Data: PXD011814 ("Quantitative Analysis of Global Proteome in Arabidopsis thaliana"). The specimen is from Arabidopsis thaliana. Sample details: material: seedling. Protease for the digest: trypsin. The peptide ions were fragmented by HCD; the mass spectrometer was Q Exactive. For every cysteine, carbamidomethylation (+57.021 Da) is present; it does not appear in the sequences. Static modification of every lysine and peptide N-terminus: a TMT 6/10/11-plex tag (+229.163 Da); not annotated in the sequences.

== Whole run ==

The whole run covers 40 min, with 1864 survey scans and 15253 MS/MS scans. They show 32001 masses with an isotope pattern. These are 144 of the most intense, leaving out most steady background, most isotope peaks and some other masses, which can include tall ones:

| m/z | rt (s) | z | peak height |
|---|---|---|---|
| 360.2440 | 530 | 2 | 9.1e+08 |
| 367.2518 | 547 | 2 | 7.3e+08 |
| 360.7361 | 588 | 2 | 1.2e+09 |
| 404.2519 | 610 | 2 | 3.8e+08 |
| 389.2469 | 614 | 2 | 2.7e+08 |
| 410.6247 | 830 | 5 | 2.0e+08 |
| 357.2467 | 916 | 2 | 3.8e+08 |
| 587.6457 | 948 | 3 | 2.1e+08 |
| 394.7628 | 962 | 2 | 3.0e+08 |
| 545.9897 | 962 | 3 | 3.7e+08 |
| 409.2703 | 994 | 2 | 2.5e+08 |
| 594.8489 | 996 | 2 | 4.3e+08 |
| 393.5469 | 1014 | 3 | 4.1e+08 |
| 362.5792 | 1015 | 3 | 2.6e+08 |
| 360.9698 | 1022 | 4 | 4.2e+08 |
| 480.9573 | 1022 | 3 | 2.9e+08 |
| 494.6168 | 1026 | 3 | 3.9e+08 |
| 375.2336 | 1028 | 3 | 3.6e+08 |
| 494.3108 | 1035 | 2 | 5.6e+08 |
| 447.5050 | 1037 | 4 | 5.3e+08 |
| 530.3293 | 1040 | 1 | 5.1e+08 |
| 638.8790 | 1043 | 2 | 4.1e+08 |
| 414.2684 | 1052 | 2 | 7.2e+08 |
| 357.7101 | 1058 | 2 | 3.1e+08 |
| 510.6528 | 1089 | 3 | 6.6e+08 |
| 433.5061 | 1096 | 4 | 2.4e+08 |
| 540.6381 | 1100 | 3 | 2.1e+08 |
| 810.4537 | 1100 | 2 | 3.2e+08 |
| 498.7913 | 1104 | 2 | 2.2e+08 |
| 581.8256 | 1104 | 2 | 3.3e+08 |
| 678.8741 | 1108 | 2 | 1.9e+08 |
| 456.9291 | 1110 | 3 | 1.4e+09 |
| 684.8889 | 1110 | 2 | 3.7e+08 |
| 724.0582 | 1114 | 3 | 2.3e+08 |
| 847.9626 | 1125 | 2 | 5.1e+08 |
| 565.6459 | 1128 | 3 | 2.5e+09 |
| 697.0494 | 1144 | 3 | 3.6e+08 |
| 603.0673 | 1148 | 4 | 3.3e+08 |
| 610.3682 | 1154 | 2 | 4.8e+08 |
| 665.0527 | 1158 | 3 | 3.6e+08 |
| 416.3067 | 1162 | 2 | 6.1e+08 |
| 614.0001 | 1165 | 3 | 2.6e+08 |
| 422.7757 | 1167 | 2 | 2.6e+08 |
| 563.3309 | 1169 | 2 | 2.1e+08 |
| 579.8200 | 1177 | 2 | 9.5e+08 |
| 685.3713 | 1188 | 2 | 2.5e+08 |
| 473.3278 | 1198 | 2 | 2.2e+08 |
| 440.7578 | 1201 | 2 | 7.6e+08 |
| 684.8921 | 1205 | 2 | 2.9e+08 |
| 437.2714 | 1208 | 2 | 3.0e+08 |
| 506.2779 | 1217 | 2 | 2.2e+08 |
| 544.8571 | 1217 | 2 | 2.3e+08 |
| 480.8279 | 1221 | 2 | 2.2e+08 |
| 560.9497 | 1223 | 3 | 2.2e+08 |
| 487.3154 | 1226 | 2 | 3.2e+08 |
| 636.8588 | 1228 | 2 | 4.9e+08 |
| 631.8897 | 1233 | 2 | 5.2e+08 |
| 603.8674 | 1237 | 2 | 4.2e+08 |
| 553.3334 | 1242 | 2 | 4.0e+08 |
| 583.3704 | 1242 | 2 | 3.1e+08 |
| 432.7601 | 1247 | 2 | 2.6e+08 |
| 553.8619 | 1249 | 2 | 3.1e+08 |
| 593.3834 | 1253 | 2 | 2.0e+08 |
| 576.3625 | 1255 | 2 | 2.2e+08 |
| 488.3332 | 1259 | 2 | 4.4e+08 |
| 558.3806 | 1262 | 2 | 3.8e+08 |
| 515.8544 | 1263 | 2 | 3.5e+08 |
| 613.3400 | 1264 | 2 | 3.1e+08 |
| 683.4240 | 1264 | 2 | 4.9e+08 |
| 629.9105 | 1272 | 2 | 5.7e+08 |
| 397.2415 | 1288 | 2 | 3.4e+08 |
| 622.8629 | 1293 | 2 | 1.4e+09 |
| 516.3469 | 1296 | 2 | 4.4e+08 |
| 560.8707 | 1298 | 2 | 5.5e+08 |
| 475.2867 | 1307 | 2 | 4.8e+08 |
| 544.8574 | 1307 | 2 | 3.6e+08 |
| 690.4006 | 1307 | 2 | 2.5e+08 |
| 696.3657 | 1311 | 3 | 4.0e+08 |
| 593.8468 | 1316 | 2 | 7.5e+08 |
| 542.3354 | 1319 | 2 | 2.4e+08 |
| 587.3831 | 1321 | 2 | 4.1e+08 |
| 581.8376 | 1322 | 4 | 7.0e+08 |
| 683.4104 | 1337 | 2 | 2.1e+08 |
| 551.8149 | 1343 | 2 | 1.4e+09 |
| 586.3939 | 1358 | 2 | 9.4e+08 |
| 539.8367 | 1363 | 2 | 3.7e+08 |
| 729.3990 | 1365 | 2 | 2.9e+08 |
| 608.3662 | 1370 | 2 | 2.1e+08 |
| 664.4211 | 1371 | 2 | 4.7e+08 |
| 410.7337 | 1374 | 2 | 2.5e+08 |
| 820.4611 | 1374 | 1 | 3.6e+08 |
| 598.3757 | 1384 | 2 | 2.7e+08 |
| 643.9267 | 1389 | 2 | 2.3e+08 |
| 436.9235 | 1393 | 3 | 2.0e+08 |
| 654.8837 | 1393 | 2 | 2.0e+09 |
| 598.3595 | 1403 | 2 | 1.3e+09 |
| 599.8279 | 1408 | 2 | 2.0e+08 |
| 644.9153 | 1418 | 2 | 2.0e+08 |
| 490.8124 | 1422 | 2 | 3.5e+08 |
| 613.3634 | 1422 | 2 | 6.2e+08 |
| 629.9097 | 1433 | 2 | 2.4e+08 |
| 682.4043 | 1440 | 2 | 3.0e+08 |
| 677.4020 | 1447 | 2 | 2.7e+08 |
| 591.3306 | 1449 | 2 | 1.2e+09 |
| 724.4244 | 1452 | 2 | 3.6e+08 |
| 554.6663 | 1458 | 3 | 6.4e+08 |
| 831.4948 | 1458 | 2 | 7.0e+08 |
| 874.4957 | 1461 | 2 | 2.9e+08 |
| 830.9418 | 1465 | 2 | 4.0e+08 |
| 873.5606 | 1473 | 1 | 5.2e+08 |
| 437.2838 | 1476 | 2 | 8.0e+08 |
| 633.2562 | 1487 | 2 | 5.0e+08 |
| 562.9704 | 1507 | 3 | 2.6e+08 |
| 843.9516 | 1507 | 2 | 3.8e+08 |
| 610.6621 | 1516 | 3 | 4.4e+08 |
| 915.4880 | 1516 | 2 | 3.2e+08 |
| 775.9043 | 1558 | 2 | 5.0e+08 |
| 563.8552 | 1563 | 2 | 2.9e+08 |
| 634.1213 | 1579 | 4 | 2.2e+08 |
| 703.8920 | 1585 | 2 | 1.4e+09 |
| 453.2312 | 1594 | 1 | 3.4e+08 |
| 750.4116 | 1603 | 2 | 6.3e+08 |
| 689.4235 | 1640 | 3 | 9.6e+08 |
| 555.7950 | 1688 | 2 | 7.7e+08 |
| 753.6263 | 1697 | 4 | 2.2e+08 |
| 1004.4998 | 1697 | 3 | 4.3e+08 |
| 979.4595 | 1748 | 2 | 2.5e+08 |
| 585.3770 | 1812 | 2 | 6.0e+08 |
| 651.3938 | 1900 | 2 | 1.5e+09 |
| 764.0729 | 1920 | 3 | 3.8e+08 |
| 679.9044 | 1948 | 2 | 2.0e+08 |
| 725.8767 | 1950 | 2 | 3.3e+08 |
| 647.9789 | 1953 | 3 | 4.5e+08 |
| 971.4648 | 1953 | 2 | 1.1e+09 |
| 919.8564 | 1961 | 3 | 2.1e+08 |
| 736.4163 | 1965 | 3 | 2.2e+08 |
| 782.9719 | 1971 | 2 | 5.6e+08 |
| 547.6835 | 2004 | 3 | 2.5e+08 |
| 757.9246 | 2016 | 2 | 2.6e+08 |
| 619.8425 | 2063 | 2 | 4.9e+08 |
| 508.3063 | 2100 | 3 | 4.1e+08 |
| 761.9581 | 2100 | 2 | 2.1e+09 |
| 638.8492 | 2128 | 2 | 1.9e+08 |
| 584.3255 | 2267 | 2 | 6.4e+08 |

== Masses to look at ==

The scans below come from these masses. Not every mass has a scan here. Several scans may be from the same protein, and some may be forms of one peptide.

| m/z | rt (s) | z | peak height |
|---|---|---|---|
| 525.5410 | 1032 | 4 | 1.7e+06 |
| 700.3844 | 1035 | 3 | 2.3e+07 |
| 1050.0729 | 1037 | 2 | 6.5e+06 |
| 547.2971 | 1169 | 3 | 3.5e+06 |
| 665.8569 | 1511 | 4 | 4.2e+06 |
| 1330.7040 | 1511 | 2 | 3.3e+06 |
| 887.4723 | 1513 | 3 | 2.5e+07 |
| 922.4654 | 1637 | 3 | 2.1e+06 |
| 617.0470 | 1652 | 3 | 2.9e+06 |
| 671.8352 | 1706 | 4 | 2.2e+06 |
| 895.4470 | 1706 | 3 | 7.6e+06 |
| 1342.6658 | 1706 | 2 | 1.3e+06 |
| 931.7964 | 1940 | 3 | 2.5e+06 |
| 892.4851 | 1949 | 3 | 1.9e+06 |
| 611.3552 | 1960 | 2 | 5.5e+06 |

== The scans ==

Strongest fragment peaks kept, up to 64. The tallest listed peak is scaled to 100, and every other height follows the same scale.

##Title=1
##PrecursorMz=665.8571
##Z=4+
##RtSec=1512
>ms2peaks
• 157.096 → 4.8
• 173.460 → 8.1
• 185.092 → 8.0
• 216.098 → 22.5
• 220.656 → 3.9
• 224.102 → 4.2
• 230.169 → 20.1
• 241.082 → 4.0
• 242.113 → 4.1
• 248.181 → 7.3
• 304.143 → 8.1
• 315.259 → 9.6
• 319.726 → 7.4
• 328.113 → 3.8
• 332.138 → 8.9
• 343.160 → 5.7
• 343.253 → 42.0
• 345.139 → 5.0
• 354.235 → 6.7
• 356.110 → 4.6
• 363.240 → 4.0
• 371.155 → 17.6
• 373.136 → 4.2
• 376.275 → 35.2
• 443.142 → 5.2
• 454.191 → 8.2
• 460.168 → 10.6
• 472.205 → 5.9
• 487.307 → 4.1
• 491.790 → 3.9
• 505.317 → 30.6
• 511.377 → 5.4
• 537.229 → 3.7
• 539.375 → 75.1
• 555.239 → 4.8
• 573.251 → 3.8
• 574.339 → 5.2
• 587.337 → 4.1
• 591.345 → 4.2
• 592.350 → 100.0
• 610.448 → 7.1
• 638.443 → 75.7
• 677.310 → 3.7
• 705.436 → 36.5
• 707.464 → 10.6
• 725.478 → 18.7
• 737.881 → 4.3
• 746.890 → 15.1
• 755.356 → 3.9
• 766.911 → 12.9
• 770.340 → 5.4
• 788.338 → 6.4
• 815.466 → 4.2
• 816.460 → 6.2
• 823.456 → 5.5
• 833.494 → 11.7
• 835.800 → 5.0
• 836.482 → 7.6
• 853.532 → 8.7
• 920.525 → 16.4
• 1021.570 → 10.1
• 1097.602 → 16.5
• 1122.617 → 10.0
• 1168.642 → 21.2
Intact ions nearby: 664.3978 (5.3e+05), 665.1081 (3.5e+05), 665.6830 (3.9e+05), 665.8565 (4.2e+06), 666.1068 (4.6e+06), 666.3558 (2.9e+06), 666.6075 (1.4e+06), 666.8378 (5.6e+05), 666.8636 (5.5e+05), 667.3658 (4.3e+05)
First choice: IPVVSQEDAPSGETTSQLSEK (prob. 99%)
From: ADP,ATP carrier protein 2, chloroplastic (AATP2, P92935)
Peaks accounted for: 157.096 -> internal PS-CO, 185.092 -> internal PS, 216.098 -> internal SQ, 224.102 -> internal PSG-H2O, 230.169 -> cleaved tag, 242.113 -> internal PSG, 315.259 -> a1, 343.253 -> b1, 345.139 -> internal SQE, 371.155 -> internal DAPS, 373.136 -> internal QED, 376.275 -> y1, 460.168 -> internal SQED, 472.205 -> internal PSGET, 487.307 -> y2-H2O, 505.317 -> y2, 511.377 -> a3, 539.375 -> b3, 573.251 -> internal PSGETT, 574.339 -> y3-H2O, 592.350 -> y3, 610.448 -> a4, 638.443 -> b4, 705.436 -> y4, 707.464 -> b5-H2O, 725.478 -> b5, 737.881 -> y12-H2O²⁺, 746.890 -> y12²⁺, 816.460 -> y5-NH3, 833.494 -> y5, 853.532 -> b6, 920.525 -> y6, 1021.570 -> y7, 1097.602 -> b8, 1122.617 -> y8, 1168.642 -> b9

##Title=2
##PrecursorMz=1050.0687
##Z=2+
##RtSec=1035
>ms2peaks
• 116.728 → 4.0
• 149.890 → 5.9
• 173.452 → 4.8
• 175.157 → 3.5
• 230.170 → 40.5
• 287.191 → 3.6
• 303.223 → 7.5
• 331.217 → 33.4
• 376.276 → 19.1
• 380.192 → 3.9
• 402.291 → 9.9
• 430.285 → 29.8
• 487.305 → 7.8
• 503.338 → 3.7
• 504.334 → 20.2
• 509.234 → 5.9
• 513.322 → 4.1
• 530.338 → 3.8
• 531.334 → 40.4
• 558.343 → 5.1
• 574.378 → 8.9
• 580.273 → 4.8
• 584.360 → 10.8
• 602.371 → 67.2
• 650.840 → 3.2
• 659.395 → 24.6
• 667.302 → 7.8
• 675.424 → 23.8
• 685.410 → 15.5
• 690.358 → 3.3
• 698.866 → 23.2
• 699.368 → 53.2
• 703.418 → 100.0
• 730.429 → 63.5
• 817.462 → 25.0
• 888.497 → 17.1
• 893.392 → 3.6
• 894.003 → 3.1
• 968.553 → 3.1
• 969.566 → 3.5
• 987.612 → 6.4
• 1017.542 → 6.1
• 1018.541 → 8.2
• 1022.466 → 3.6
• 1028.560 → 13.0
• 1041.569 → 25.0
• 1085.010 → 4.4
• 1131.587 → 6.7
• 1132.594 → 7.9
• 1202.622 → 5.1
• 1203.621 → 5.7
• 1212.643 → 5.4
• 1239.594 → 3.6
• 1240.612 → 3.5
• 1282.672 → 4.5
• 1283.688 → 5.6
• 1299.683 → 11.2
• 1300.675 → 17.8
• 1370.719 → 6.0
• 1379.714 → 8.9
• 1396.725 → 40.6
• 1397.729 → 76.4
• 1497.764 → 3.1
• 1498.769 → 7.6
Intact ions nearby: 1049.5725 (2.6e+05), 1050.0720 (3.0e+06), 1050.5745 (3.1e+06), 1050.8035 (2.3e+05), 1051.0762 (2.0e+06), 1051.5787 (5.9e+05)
First choice: TVTATPPANEASPEQK (prob. 99%)
From: Protochlorophyllide reductase C, chloroplastic (PORC, O48741)
Peaks accounted for: 230.170 -> cleaved tag, 303.223 -> a1, 331.217 -> b1, 376.276 -> y1, 380.192 -> internal PPAN, 402.291 -> a2, 430.285 -> b2, 487.305 -> y2-NH3, 503.338 -> a3, 504.334 -> y2, 509.234 -> internal PPANE, 513.322 -> b3-H2O, 531.334 -> b3, 574.378 -> a4, 580.273 -> internal PPANEA, 584.360 -> b4-H2O, 602.371 -> b4, 675.424 -> a5, 685.410 -> b5-H2O, 690.358 -> y11-NH3²⁺, 698.866 -> y11²⁺, 703.418 -> b5, 730.429 -> y4, 817.462 -> y5, 888.497 -> y6, 968.553 -> b8, 1017.542 -> y7, 1131.587 -> y8, 1132.594 -> y8 iso1, 1202.622 -> y9, 1203.621 -> y9 iso1, 1282.672 -> b11, 1299.683 -> y10, 1396.725 -> y11, 1497.764 -> y12

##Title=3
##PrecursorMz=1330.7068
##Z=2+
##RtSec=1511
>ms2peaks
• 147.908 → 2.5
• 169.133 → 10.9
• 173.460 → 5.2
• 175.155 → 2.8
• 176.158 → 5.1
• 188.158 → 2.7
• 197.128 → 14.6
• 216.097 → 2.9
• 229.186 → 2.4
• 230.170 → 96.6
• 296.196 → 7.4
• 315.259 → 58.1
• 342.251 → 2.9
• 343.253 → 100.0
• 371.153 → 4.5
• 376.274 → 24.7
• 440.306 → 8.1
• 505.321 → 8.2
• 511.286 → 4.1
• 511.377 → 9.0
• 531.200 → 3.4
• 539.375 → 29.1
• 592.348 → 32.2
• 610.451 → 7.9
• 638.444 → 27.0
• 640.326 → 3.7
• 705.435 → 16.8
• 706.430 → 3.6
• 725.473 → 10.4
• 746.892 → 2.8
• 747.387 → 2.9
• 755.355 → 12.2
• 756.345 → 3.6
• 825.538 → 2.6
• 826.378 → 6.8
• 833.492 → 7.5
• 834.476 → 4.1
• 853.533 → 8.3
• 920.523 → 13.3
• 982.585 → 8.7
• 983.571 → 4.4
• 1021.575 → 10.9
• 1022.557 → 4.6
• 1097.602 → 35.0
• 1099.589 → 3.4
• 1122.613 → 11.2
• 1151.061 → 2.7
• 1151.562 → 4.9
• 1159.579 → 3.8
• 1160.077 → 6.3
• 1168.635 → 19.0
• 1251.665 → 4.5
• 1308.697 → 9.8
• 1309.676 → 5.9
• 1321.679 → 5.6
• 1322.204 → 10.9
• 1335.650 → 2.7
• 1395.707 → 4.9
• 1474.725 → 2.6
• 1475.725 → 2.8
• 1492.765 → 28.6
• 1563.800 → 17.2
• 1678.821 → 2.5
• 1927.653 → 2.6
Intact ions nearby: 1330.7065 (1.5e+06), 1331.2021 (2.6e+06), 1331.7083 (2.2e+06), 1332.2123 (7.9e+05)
Same neutral mass as scan 1, in a different charge state and at about the same time. The peaks in common include that scan's y2, y3, y4, y5, y6, y7, y8 and y12²⁺.
First choice: IPVVSQEDAPSGETTSQLSEK (prob. 99%)
From: ADP,ATP carrier protein 2, chloroplastic (AATP2, P92935)
Peaks accounted for: 169.133 -> internal PV-CO, 197.128 -> internal PV, 216.097 -> internal SQ, 230.170 -> cleaved tag, 296.196 -> internal PVV, 315.259 -> a1, 343.253 -> b1, 371.153 -> internal DAPS, 376.274 -> y1, 440.306 -> b2, 505.321 -> y2, 511.286 -> internal PVVSQ, 511.377 -> a3, 539.375 -> b3, 592.348 -> y3, 610.451 -> a4, 638.444 -> b4, 640.326 -> internal PVVSQE, 705.435 -> y4, 725.473 -> b5, 746.892 -> y12²⁺, 747.387 -> y12²⁺ iso1, 825.538 -> a6, 833.492 -> y5, 853.533 -> b6, 920.523 -> y6, 982.585 -> b7, 1021.575 -> y7, 1097.602 -> b8, 1122.613 -> y8, 1151.061 -> y20-NH3²⁺, 1151.562 -> y20-NH3²⁺ iso1, 1159.579 -> y20²⁺, 1160.077 -> y20²⁺ iso1, 1168.635 -> b9, 1251.665 -> y9, 1308.697 -> y10, 1321.679 -> prec-H2O²⁺, 1322.204 -> prec-NH3²⁺, 1395.707 -> y11, 1475.725 -> y12-NH3, 1492.765 -> y12, 1563.800 -> y13, 1678.821 -> y14

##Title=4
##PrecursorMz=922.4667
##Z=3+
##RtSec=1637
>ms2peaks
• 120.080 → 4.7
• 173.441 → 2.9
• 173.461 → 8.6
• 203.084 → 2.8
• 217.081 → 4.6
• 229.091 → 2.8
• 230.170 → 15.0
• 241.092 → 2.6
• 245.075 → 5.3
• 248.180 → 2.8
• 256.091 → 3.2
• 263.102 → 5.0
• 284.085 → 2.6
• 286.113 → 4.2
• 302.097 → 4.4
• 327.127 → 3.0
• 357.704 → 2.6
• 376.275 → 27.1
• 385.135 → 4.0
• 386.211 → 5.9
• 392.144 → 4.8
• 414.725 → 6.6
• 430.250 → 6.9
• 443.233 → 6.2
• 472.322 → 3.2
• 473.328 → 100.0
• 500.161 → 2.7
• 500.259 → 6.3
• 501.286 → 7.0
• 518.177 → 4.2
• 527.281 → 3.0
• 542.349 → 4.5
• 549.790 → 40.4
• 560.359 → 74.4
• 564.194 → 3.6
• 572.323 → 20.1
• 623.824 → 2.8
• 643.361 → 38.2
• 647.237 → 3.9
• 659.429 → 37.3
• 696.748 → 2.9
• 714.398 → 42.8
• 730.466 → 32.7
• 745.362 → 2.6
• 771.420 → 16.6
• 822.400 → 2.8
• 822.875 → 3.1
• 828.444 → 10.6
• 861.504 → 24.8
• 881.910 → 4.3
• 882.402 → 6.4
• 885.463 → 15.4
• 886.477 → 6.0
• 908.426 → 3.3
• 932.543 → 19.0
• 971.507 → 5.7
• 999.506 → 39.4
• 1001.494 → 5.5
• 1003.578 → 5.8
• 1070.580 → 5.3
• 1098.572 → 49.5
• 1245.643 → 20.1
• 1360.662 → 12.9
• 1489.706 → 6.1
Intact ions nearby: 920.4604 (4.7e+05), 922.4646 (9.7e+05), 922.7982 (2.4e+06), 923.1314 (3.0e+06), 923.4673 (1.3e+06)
First choice: AEAAAAGGGNVFDEGDTAAMAVSPK (prob. 99%)
From: ADP,ATP carrier protein 2, chloroplastic (AATP2, P92935)
Peaks accounted for: 120.080 -> imm F, 203.084 -> internal AM, 217.081 -> internal DT, 229.091 -> internal GGN, 230.170 -> cleaved tag, 245.075 -> internal DE, 263.102 -> internal FD, 284.085 -> internal DEG-H2O, 286.113 -> internal GGGN, 302.097 -> internal DEG, 376.275 -> y1, 392.144 -> internal FDE, 430.250 -> b2, 473.328 -> y2, 501.286 -> b3, 542.349 -> y3-H2O, 560.359 -> y3, 572.323 -> b4, 643.361 -> b5, 659.429 -> y4, 714.398 -> b6, 730.466 -> y5, 771.420 -> b7, 822.400 -> y24³⁺, 828.444 -> b8, 861.504 -> y6, 885.463 -> b9, 932.543 -> y7, 971.507 -> a10, 999.506 -> b10, 1003.578 -> y8, 1070.580 -> a11, 1098.572 -> b11, 1245.643 -> b12, 1360.662 -> b13, 1489.706 -> b14

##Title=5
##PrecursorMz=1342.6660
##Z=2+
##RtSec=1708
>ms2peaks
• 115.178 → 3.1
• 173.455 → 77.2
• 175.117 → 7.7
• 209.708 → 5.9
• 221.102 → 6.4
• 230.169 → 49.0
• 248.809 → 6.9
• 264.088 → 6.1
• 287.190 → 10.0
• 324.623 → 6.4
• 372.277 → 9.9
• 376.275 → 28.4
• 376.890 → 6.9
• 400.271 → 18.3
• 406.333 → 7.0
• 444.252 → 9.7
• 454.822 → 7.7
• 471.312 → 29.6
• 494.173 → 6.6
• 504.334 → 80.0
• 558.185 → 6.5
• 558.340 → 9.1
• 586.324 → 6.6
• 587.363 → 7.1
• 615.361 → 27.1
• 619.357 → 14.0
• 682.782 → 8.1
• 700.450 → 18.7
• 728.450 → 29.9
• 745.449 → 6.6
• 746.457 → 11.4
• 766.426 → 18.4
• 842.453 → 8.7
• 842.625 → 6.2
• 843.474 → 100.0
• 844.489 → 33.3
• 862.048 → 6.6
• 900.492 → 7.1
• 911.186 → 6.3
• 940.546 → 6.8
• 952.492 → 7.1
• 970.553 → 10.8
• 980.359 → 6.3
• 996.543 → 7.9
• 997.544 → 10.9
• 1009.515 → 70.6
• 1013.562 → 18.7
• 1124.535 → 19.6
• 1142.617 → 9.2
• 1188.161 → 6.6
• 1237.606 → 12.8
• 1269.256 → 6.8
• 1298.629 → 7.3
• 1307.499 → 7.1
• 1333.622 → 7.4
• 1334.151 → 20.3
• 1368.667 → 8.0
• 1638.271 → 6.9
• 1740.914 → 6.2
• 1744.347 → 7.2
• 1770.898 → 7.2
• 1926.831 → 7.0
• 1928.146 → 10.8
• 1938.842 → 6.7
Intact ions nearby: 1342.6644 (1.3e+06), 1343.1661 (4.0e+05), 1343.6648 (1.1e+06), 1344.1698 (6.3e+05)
First choice: GLASGLN(+0.98)GQNSSMIDGGEFDGAK (prob. 99%)
From: Protochlorophyllide reductase C, chloroplastic (PORC, O48741)
Peaks accounted for: 230.169 -> cleaved tag, 287.190 -> b1, 372.277 -> a2, 376.275 -> y1, 400.271 -> b2, 471.312 -> b3, 504.334 -> y3, 558.340 -> b4, 615.361 -> b5, 619.357 -> y4, 700.450 -> a6, 728.450 -> b6, 766.426 -> y5, 843.474 -> b7, 900.492 -> b8, 952.492 -> y7, 1009.515 -> y8, 1124.535 -> y9, 1142.617 -> b10, 1237.606 -> y10, 1298.629 -> b12-H2O, 1334.151 -> prec-NH3²⁺, 1368.667 -> y11, 1938.842 -> y17-H2O

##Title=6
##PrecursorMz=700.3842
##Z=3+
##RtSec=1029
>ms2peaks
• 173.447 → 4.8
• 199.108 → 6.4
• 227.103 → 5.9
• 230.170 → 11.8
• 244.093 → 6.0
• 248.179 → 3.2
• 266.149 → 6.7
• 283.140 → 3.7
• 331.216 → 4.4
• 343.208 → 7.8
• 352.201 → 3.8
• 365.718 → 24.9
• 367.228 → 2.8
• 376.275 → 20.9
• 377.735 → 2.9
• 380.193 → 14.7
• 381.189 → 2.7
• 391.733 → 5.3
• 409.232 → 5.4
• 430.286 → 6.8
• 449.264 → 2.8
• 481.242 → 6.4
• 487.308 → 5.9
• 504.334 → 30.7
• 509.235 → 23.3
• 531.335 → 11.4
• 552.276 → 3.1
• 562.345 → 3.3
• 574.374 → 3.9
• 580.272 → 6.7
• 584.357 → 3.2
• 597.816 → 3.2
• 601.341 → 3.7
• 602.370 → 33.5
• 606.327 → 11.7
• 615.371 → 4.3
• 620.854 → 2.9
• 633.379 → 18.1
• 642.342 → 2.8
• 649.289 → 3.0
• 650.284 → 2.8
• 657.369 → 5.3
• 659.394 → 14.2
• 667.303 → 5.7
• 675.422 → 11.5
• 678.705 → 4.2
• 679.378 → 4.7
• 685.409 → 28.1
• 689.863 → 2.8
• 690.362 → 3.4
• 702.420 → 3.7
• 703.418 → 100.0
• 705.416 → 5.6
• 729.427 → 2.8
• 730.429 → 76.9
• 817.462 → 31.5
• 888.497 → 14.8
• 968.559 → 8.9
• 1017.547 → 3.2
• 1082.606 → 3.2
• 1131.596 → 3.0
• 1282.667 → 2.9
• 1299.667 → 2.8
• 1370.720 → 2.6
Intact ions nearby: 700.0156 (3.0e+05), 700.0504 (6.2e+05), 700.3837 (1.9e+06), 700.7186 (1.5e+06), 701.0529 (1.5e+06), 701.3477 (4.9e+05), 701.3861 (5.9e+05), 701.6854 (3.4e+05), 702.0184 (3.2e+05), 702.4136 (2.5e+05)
Same neutral mass as scan 2, in a different charge state and at about the same time. The peaks in common include scan 2's y1, y2, y4, y5, y6, y7, y8 and y10.
First choice: TVTATPPANEASPEQK (prob. 99%)
From: Protochlorophyllide reductase C, chloroplastic (PORC, O48741)
Peaks accounted for: 199.108 -> internal TP, 227.103 -> internal PE, 230.170 -> cleaved tag, 244.093 -> internal NE, 266.149 -> internal PPA, 283.140 -> internal PAN, 331.216 -> b1, 365.718 -> y4²⁺, 376.275 -> y1, 380.193 -> internal PPAN, 409.232 -> y5²⁺, 430.286 -> b2, 487.308 -> y2-NH3, 504.334 -> y2, 509.235 -> internal PPANE, 531.335 -> b3, 574.374 -> a4, 580.272 -> internal PPANEA, 584.357 -> b4-H2O, 602.370 -> b4, 615.371 -> y3-H2O, 633.379 -> y3, 675.422 -> a5, 685.409 -> b5-H2O, 689.863 -> y11-H2O²⁺, 690.362 -> y11-NH3²⁺, 703.418 -> b5, 730.429 -> y4, 817.462 -> y5, 888.497 -> y6, 968.559 -> b8, 1017.547 -> y7, 1082.606 -> b9, 1131.596 -> y8, 1282.667 -> b11, 1299.667 -> y10

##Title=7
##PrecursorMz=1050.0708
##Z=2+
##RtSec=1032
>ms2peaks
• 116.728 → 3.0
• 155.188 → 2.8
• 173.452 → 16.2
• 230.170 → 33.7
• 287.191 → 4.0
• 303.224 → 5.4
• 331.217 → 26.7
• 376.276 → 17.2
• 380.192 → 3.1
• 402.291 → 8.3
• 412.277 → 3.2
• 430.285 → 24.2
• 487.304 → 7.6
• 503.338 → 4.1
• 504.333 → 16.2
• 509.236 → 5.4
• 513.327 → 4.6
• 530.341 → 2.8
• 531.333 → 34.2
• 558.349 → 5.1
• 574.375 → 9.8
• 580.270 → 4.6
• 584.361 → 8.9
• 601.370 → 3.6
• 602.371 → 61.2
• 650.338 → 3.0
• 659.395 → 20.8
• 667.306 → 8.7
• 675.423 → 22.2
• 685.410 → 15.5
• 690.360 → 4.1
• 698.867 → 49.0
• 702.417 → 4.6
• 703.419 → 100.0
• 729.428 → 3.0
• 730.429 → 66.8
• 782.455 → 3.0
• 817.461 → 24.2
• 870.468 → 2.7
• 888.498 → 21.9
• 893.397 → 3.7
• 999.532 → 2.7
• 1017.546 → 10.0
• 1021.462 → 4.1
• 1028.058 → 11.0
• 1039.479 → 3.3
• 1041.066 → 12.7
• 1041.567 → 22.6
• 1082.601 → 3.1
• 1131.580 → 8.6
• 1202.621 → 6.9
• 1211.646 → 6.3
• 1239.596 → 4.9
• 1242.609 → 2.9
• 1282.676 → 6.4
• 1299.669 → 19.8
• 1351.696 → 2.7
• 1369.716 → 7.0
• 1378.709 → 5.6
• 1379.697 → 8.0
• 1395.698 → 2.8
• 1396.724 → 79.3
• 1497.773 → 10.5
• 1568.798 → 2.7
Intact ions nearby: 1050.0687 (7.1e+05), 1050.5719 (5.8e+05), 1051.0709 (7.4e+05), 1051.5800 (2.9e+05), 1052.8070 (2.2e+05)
Same neutral mass as scan 6, in a different charge state and at about the same time. Shared peaks include that scan's y1, y2, y4, y5, y6, y7, y8 and y10.
First choice: TVTATPPANEASPEQK (prob. 99%)
From: Protochlorophyllide reductase C, chloroplastic (PORC, O48741)
Peaks accounted for: 230.170 -> cleaved tag, 303.224 -> a1, 331.217 -> b1, 376.276 -> y1, 380.192 -> internal PPAN, 402.291 -> a2, 412.277 -> b2-H2O, 430.285 -> b2, 487.304 -> y2-NH3, 503.338 -> a3, 504.333 -> y2, 509.236 -> internal PPANE, 513.327 -> b3-H2O, 531.333 -> b3, 574.375 -> a4, 580.270 -> internal PPANEA, 584.361 -> b4-H2O, 602.371 -> b4, 650.338 -> y10²⁺, 675.423 -> a5, 685.410 -> b5-H2O, 690.360 -> y11-NH3²⁺, 698.867 -> y11²⁺, 703.419 -> b5, 730.429 -> y4, 782.455 -> b6-H2O, 817.461 -> y5, 888.498 -> y6, 999.532 -> y7-H2O, 1017.546 -> y7, 1041.066 -> prec-H2O²⁺, 1041.567 -> prec-NH3²⁺, 1082.601 -> b9, 1131.580 -> y8, 1202.621 -> y9, 1211.646 -> b10, 1282.676 -> b11, 1299.669 -> y10, 1351.696 -> b12-H2O, 1369.716 -> b12, 1378.709 -> y11-H2O, 1379.697 -> y11-NH3, 1396.724 -> y11, 1497.773 -> y12, 1568.798 -> y13

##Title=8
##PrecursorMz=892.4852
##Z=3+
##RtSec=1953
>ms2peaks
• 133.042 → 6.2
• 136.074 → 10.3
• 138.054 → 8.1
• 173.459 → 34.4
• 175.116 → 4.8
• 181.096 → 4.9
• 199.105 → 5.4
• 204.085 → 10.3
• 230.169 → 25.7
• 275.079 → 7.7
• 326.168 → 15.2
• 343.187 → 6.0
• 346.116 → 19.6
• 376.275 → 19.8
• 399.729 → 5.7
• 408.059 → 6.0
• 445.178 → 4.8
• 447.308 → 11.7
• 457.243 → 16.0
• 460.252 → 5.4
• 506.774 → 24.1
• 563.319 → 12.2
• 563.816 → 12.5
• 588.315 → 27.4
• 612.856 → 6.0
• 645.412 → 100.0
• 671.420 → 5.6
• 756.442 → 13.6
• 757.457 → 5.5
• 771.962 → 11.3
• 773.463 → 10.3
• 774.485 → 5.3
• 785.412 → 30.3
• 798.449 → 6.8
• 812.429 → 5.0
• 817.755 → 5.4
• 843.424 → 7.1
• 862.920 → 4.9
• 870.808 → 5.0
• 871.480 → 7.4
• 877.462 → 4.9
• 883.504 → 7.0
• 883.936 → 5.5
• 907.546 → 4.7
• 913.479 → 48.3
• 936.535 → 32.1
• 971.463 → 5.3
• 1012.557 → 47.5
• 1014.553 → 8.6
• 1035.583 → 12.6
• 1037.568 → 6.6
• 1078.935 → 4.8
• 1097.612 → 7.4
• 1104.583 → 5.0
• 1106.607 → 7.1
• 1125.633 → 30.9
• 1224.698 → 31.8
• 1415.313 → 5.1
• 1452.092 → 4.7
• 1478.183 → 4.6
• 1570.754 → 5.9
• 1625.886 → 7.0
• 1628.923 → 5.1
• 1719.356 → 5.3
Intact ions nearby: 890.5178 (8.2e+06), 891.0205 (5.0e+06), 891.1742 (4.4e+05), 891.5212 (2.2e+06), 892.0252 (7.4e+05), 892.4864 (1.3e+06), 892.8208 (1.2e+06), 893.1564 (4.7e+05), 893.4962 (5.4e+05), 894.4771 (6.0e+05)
First choice: TEQPLDVLVCNAAVYQPTAK (prob. 99%)
From: Protochlorophyllide reductase C, chloroplastic (PORC, O48741)
Peaks accounted for: 133.042 -> imm C(cam), 136.074 -> imm Y, 181.096 -> internal PT-H2O, 199.105 -> internal PT, 230.169 -> cleaved tag, 275.079 -> internal CN, 326.168 -> internal PLD, 346.116 -> internal CNA, 376.275 -> y1, 447.308 -> y2, 460.252 -> b2, 588.315 -> b3, 645.412 -> y4, 756.442 -> y5-NH3, 773.463 -> y5, 798.449 -> b5, 913.479 -> b6, 936.535 -> y6, 1012.557 -> b7, 1035.583 -> y7, 1125.633 -> b8, 1224.698 -> b9

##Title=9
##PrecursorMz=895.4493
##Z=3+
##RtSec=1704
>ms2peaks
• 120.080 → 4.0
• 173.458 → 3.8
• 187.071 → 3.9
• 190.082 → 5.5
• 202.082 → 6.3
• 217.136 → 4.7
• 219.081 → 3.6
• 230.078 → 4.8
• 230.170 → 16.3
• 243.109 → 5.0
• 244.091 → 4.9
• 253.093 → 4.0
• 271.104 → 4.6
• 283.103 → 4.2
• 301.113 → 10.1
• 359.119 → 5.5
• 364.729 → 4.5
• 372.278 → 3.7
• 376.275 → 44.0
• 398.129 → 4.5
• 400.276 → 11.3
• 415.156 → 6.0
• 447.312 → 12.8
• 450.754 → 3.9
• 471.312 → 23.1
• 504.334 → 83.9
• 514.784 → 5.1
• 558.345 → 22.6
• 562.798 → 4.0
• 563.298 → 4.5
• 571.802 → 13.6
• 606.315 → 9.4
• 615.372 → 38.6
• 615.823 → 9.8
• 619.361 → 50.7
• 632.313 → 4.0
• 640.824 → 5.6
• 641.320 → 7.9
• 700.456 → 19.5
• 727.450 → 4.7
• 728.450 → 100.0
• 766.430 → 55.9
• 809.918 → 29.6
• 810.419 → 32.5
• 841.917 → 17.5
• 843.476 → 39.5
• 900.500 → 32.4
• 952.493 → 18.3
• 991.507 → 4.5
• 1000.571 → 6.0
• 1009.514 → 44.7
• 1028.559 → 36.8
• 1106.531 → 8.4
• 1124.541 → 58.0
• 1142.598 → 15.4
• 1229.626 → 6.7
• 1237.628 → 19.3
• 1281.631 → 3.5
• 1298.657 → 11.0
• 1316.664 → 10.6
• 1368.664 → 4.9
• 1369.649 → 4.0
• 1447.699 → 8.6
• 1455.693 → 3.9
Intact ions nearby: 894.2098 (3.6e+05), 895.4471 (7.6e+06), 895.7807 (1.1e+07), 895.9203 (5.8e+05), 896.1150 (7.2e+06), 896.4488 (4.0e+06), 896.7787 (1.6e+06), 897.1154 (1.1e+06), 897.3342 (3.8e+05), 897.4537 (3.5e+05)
The same neutral mass as scan 5, at another charge and at about the same time. Recurring here: scan 5's y3, y4, y5, y7, y8, y9, y10 and y11.
First choice: GLASGLN(+0.98)GQNSSMIDGGEFDGAK (prob. 99%)
From: Protochlorophyllide reductase C, chloroplastic (PORC, O48741)
Peaks accounted for: 120.080 -> imm F, 187.071 -> internal GE, 202.082 -> internal NS, 219.081 -> internal SM, 230.078 -> internal DGG, 230.170 -> cleaved tag, 243.109 -> internal QN, 244.091 -> internal GGE, 301.113 -> internal N(+0.98)GQ, 359.119 -> internal DGGE, 372.278 -> a2, 376.275 -> y1, 400.276 -> b2, 415.156 -> internal N(+0.98)GQN, 447.312 -> y2, 471.312 -> b3, 504.334 -> y3, 558.345 -> b4, 615.372 -> b5, 619.361 -> y4, 700.456 -> a6, 728.450 -> b6, 766.430 -> y5, 843.476 -> b7, 900.500 -> b8, 952.493 -> y7, 991.507 -> y8-H2O, 1009.514 -> y8, 1028.559 -> b9, 1106.531 -> y9-H2O, 1124.541 -> y9, 1142.598 -> b10, 1229.626 -> b11, 1237.628 -> y10, 1298.657 -> b12-H2O, 1316.664 -> b12, 1368.664 -> y11, 1447.699 -> b13, 1455.693 -> y12

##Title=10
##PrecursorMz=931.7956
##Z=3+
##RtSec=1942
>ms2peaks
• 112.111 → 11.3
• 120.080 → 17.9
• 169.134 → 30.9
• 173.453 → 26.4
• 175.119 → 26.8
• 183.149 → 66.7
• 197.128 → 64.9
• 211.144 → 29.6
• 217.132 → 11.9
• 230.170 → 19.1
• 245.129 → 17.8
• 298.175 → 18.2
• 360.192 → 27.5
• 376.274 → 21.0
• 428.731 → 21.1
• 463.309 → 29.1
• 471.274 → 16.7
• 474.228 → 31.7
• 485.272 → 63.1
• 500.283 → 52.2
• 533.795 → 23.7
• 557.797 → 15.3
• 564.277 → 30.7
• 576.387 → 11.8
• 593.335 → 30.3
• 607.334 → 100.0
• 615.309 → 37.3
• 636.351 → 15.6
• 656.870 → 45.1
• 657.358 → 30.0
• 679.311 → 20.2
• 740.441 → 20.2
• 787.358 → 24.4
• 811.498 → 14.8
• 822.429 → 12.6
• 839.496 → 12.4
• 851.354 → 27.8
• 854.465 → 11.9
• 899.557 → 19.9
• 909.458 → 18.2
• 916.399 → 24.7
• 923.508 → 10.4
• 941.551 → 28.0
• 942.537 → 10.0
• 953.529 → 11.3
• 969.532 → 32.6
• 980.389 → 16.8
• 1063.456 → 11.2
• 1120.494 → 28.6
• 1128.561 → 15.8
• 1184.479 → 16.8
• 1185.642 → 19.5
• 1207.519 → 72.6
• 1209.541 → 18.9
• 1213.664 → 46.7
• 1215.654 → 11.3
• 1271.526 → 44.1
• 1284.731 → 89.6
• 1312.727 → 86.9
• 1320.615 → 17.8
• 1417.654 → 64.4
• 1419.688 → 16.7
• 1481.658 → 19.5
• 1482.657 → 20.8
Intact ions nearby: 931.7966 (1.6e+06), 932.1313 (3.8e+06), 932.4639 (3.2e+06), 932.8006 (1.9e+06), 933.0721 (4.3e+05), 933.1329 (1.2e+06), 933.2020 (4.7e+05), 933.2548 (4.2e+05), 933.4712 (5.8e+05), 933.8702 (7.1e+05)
First choice: SGVYWSWNNNSSSFENQLSK selected as M+1 (prob. 75%)
From: Protochlorophyllide reductase C, chloroplastic (PORC, O48741), if the peptide is right
Peaks accounted for: 120.080 -> imm F, 230.170 -> cleaved tag, 376.274 -> y1, 463.309 -> y2, 576.387 -> y3, 636.351 -> b4, 822.429 -> b5, 909.458 -> b6

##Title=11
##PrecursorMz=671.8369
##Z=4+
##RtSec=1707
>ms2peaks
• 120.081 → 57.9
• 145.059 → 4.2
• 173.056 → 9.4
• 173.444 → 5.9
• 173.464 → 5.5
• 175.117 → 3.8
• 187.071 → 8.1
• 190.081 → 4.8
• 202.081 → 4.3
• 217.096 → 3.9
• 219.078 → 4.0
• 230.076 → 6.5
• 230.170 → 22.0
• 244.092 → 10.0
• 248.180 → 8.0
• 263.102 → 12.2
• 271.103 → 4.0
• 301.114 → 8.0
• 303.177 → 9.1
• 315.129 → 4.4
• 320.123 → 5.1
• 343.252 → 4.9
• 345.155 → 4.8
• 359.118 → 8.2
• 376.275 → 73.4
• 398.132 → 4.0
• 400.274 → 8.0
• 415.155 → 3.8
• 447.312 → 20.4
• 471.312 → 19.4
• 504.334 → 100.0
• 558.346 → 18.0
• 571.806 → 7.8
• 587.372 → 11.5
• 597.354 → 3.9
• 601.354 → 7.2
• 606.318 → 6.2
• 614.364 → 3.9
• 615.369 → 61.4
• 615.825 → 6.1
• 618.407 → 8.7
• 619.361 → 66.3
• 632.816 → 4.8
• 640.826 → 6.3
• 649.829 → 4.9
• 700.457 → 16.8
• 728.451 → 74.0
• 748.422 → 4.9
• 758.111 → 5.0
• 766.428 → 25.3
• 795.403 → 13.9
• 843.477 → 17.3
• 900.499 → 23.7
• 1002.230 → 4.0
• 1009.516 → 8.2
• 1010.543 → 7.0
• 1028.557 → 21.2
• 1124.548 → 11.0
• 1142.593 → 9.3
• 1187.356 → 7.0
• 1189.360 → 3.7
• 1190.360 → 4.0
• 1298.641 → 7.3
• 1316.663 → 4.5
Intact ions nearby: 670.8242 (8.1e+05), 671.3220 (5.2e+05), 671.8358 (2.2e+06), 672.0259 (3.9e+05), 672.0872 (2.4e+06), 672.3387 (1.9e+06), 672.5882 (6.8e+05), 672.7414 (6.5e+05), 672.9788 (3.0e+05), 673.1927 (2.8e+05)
The same neutral mass as scan 5, in a different charge state and at about the same time. Recurring here: that scan's b8, b10, y1, y3, y4, y5, y8 and y9.
First choice: GLASGLN(+0.98)GQNSSMIDGGEFDGAK (prob. 99%)
From: Protochlorophyllide reductase C, chloroplastic (PORC, O48741)
Peaks accounted for: 120.081 -> imm F, 145.059 -> internal SG, 173.056 -> internal N(+0.98)G, 187.071 -> internal GE, 202.081 -> internal NS, 219.078 -> internal SM, 230.076 -> internal DGG, 230.170 -> cleaved tag, 244.092 -> internal GGE, 263.102 -> internal FD, 301.114 -> internal N(+0.98)GQ, 320.123 -> internal FDG, 359.118 -> internal DGGE, 376.275 -> y1, 400.274 -> b2, 415.155 -> internal N(+0.98)GQN, 447.312 -> y2, 471.312 -> b3, 504.334 -> y3, 558.346 -> b4, 587.372 -> a5, 597.354 -> b5-H2O, 601.354 -> y4-H2O, 615.369 -> b5, 619.361 -> y4, 700.457 -> a6, 728.451 -> b6, 748.422 -> y5-H2O, 766.428 -> y5, 843.477 -> b7, 900.499 -> b8, 1009.516 -> y8, 1010.543 -> b9-H2O, 1028.557 -> b9, 1124.548 -> y9, 1142.593 -> b10, 1298.641 -> b12-H2O, 1316.663 -> b12

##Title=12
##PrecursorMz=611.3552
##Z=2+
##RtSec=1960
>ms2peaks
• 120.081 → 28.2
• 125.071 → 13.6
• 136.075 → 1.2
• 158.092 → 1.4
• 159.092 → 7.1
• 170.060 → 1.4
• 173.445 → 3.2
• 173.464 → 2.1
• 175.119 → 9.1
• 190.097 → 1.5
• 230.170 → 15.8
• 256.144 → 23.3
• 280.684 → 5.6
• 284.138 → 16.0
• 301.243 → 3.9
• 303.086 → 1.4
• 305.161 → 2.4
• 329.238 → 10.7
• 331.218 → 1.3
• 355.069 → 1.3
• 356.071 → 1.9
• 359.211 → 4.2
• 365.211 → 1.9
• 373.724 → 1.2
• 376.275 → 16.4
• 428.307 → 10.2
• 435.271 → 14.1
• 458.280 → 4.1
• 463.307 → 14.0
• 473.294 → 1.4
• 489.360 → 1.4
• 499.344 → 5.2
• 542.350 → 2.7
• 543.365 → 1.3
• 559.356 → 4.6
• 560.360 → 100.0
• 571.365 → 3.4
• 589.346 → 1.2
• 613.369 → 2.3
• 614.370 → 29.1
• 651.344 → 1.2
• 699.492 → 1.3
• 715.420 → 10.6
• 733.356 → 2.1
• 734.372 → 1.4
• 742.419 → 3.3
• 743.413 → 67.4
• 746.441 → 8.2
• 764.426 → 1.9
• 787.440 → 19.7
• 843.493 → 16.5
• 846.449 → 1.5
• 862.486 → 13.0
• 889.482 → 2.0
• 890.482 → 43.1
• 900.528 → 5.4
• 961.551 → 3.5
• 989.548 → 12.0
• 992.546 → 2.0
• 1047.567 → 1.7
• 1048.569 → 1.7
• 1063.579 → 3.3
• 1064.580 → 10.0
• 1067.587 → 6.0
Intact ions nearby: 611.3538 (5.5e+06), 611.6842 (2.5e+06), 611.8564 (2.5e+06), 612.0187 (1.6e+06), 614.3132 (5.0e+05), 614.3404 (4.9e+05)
First choice: EVLTDLFR (prob. 98%)
From: Ribosome production factor 2 homolog (At3g23620, Q9LUG5)
Peaks accounted for: 120.081 -> imm F, 158.092 -> y1-NH3, 175.119 -> y1, 230.170 -> cleaved tag, 305.161 -> y2-NH3, 331.218 -> a1, 359.211 -> b1, 435.271 -> y3, 458.280 -> b2, 543.365 -> a3, 571.365 -> b3, 651.344 -> y5, 764.426 -> y6, 787.440 -> b5, 900.528 -> b6

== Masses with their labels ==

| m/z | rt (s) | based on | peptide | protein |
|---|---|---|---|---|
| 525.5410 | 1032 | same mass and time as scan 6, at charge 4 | TVTATPPANEASPEQK | PORC |
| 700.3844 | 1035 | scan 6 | TVTATPPANEASPEQK | PORC |
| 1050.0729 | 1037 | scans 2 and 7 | TVTATPPANEASPEQK | PORC |
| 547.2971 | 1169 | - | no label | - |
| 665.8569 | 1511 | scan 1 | IPVVSQEDAPSGETTSQLSEK | AATP2 |
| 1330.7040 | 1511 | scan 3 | IPVVSQEDAPSGETTSQLSEK | AATP2 |
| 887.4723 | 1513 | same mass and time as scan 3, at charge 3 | IPVVSQEDAPSGETTSQLSEK | AATP2 |
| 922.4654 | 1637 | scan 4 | AEAAAAGGGNVFDEGDTAAMAVSPK | AATP2 |
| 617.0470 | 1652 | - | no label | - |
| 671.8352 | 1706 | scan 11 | GLASGLN(+0.98)GQNSSMIDGGEFDGAK | PORC |
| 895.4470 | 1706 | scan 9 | GLASGLN(+0.98)GQNSSMIDGGEFDGAK | PORC |
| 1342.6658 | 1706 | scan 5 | GLASGLN(+0.98)GQNSSMIDGGEFDGAK | PORC |
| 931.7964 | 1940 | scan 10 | SGVYWSWNNNSSSFENQLSK selected as M+1 (uncertain) | PORC, if the peptide is right |
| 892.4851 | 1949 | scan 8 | TEQPLDVLVCNAAVYQPTAK | PORC |
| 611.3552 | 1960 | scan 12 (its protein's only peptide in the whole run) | EVLTDLFR | At3g23620 (rests on one peptide) |

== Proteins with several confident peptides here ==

- Scans 1, 3 and 4: 2 peptides of ADP,ATP carrier protein 2, chloroplastic (AATP2, P92935). These scans cover residues 77-101 and 592-612 of its 618 residues.
- Scans 2, 5, 6, 7, 8, 9 and 11: 3 peptides of Protochlorophyllide reductase C, chloroplastic (PORC, O48741). These scans cover residues 69-84, 164-183 and 252-274 of its 401 residues. Scan 10 may belong here too.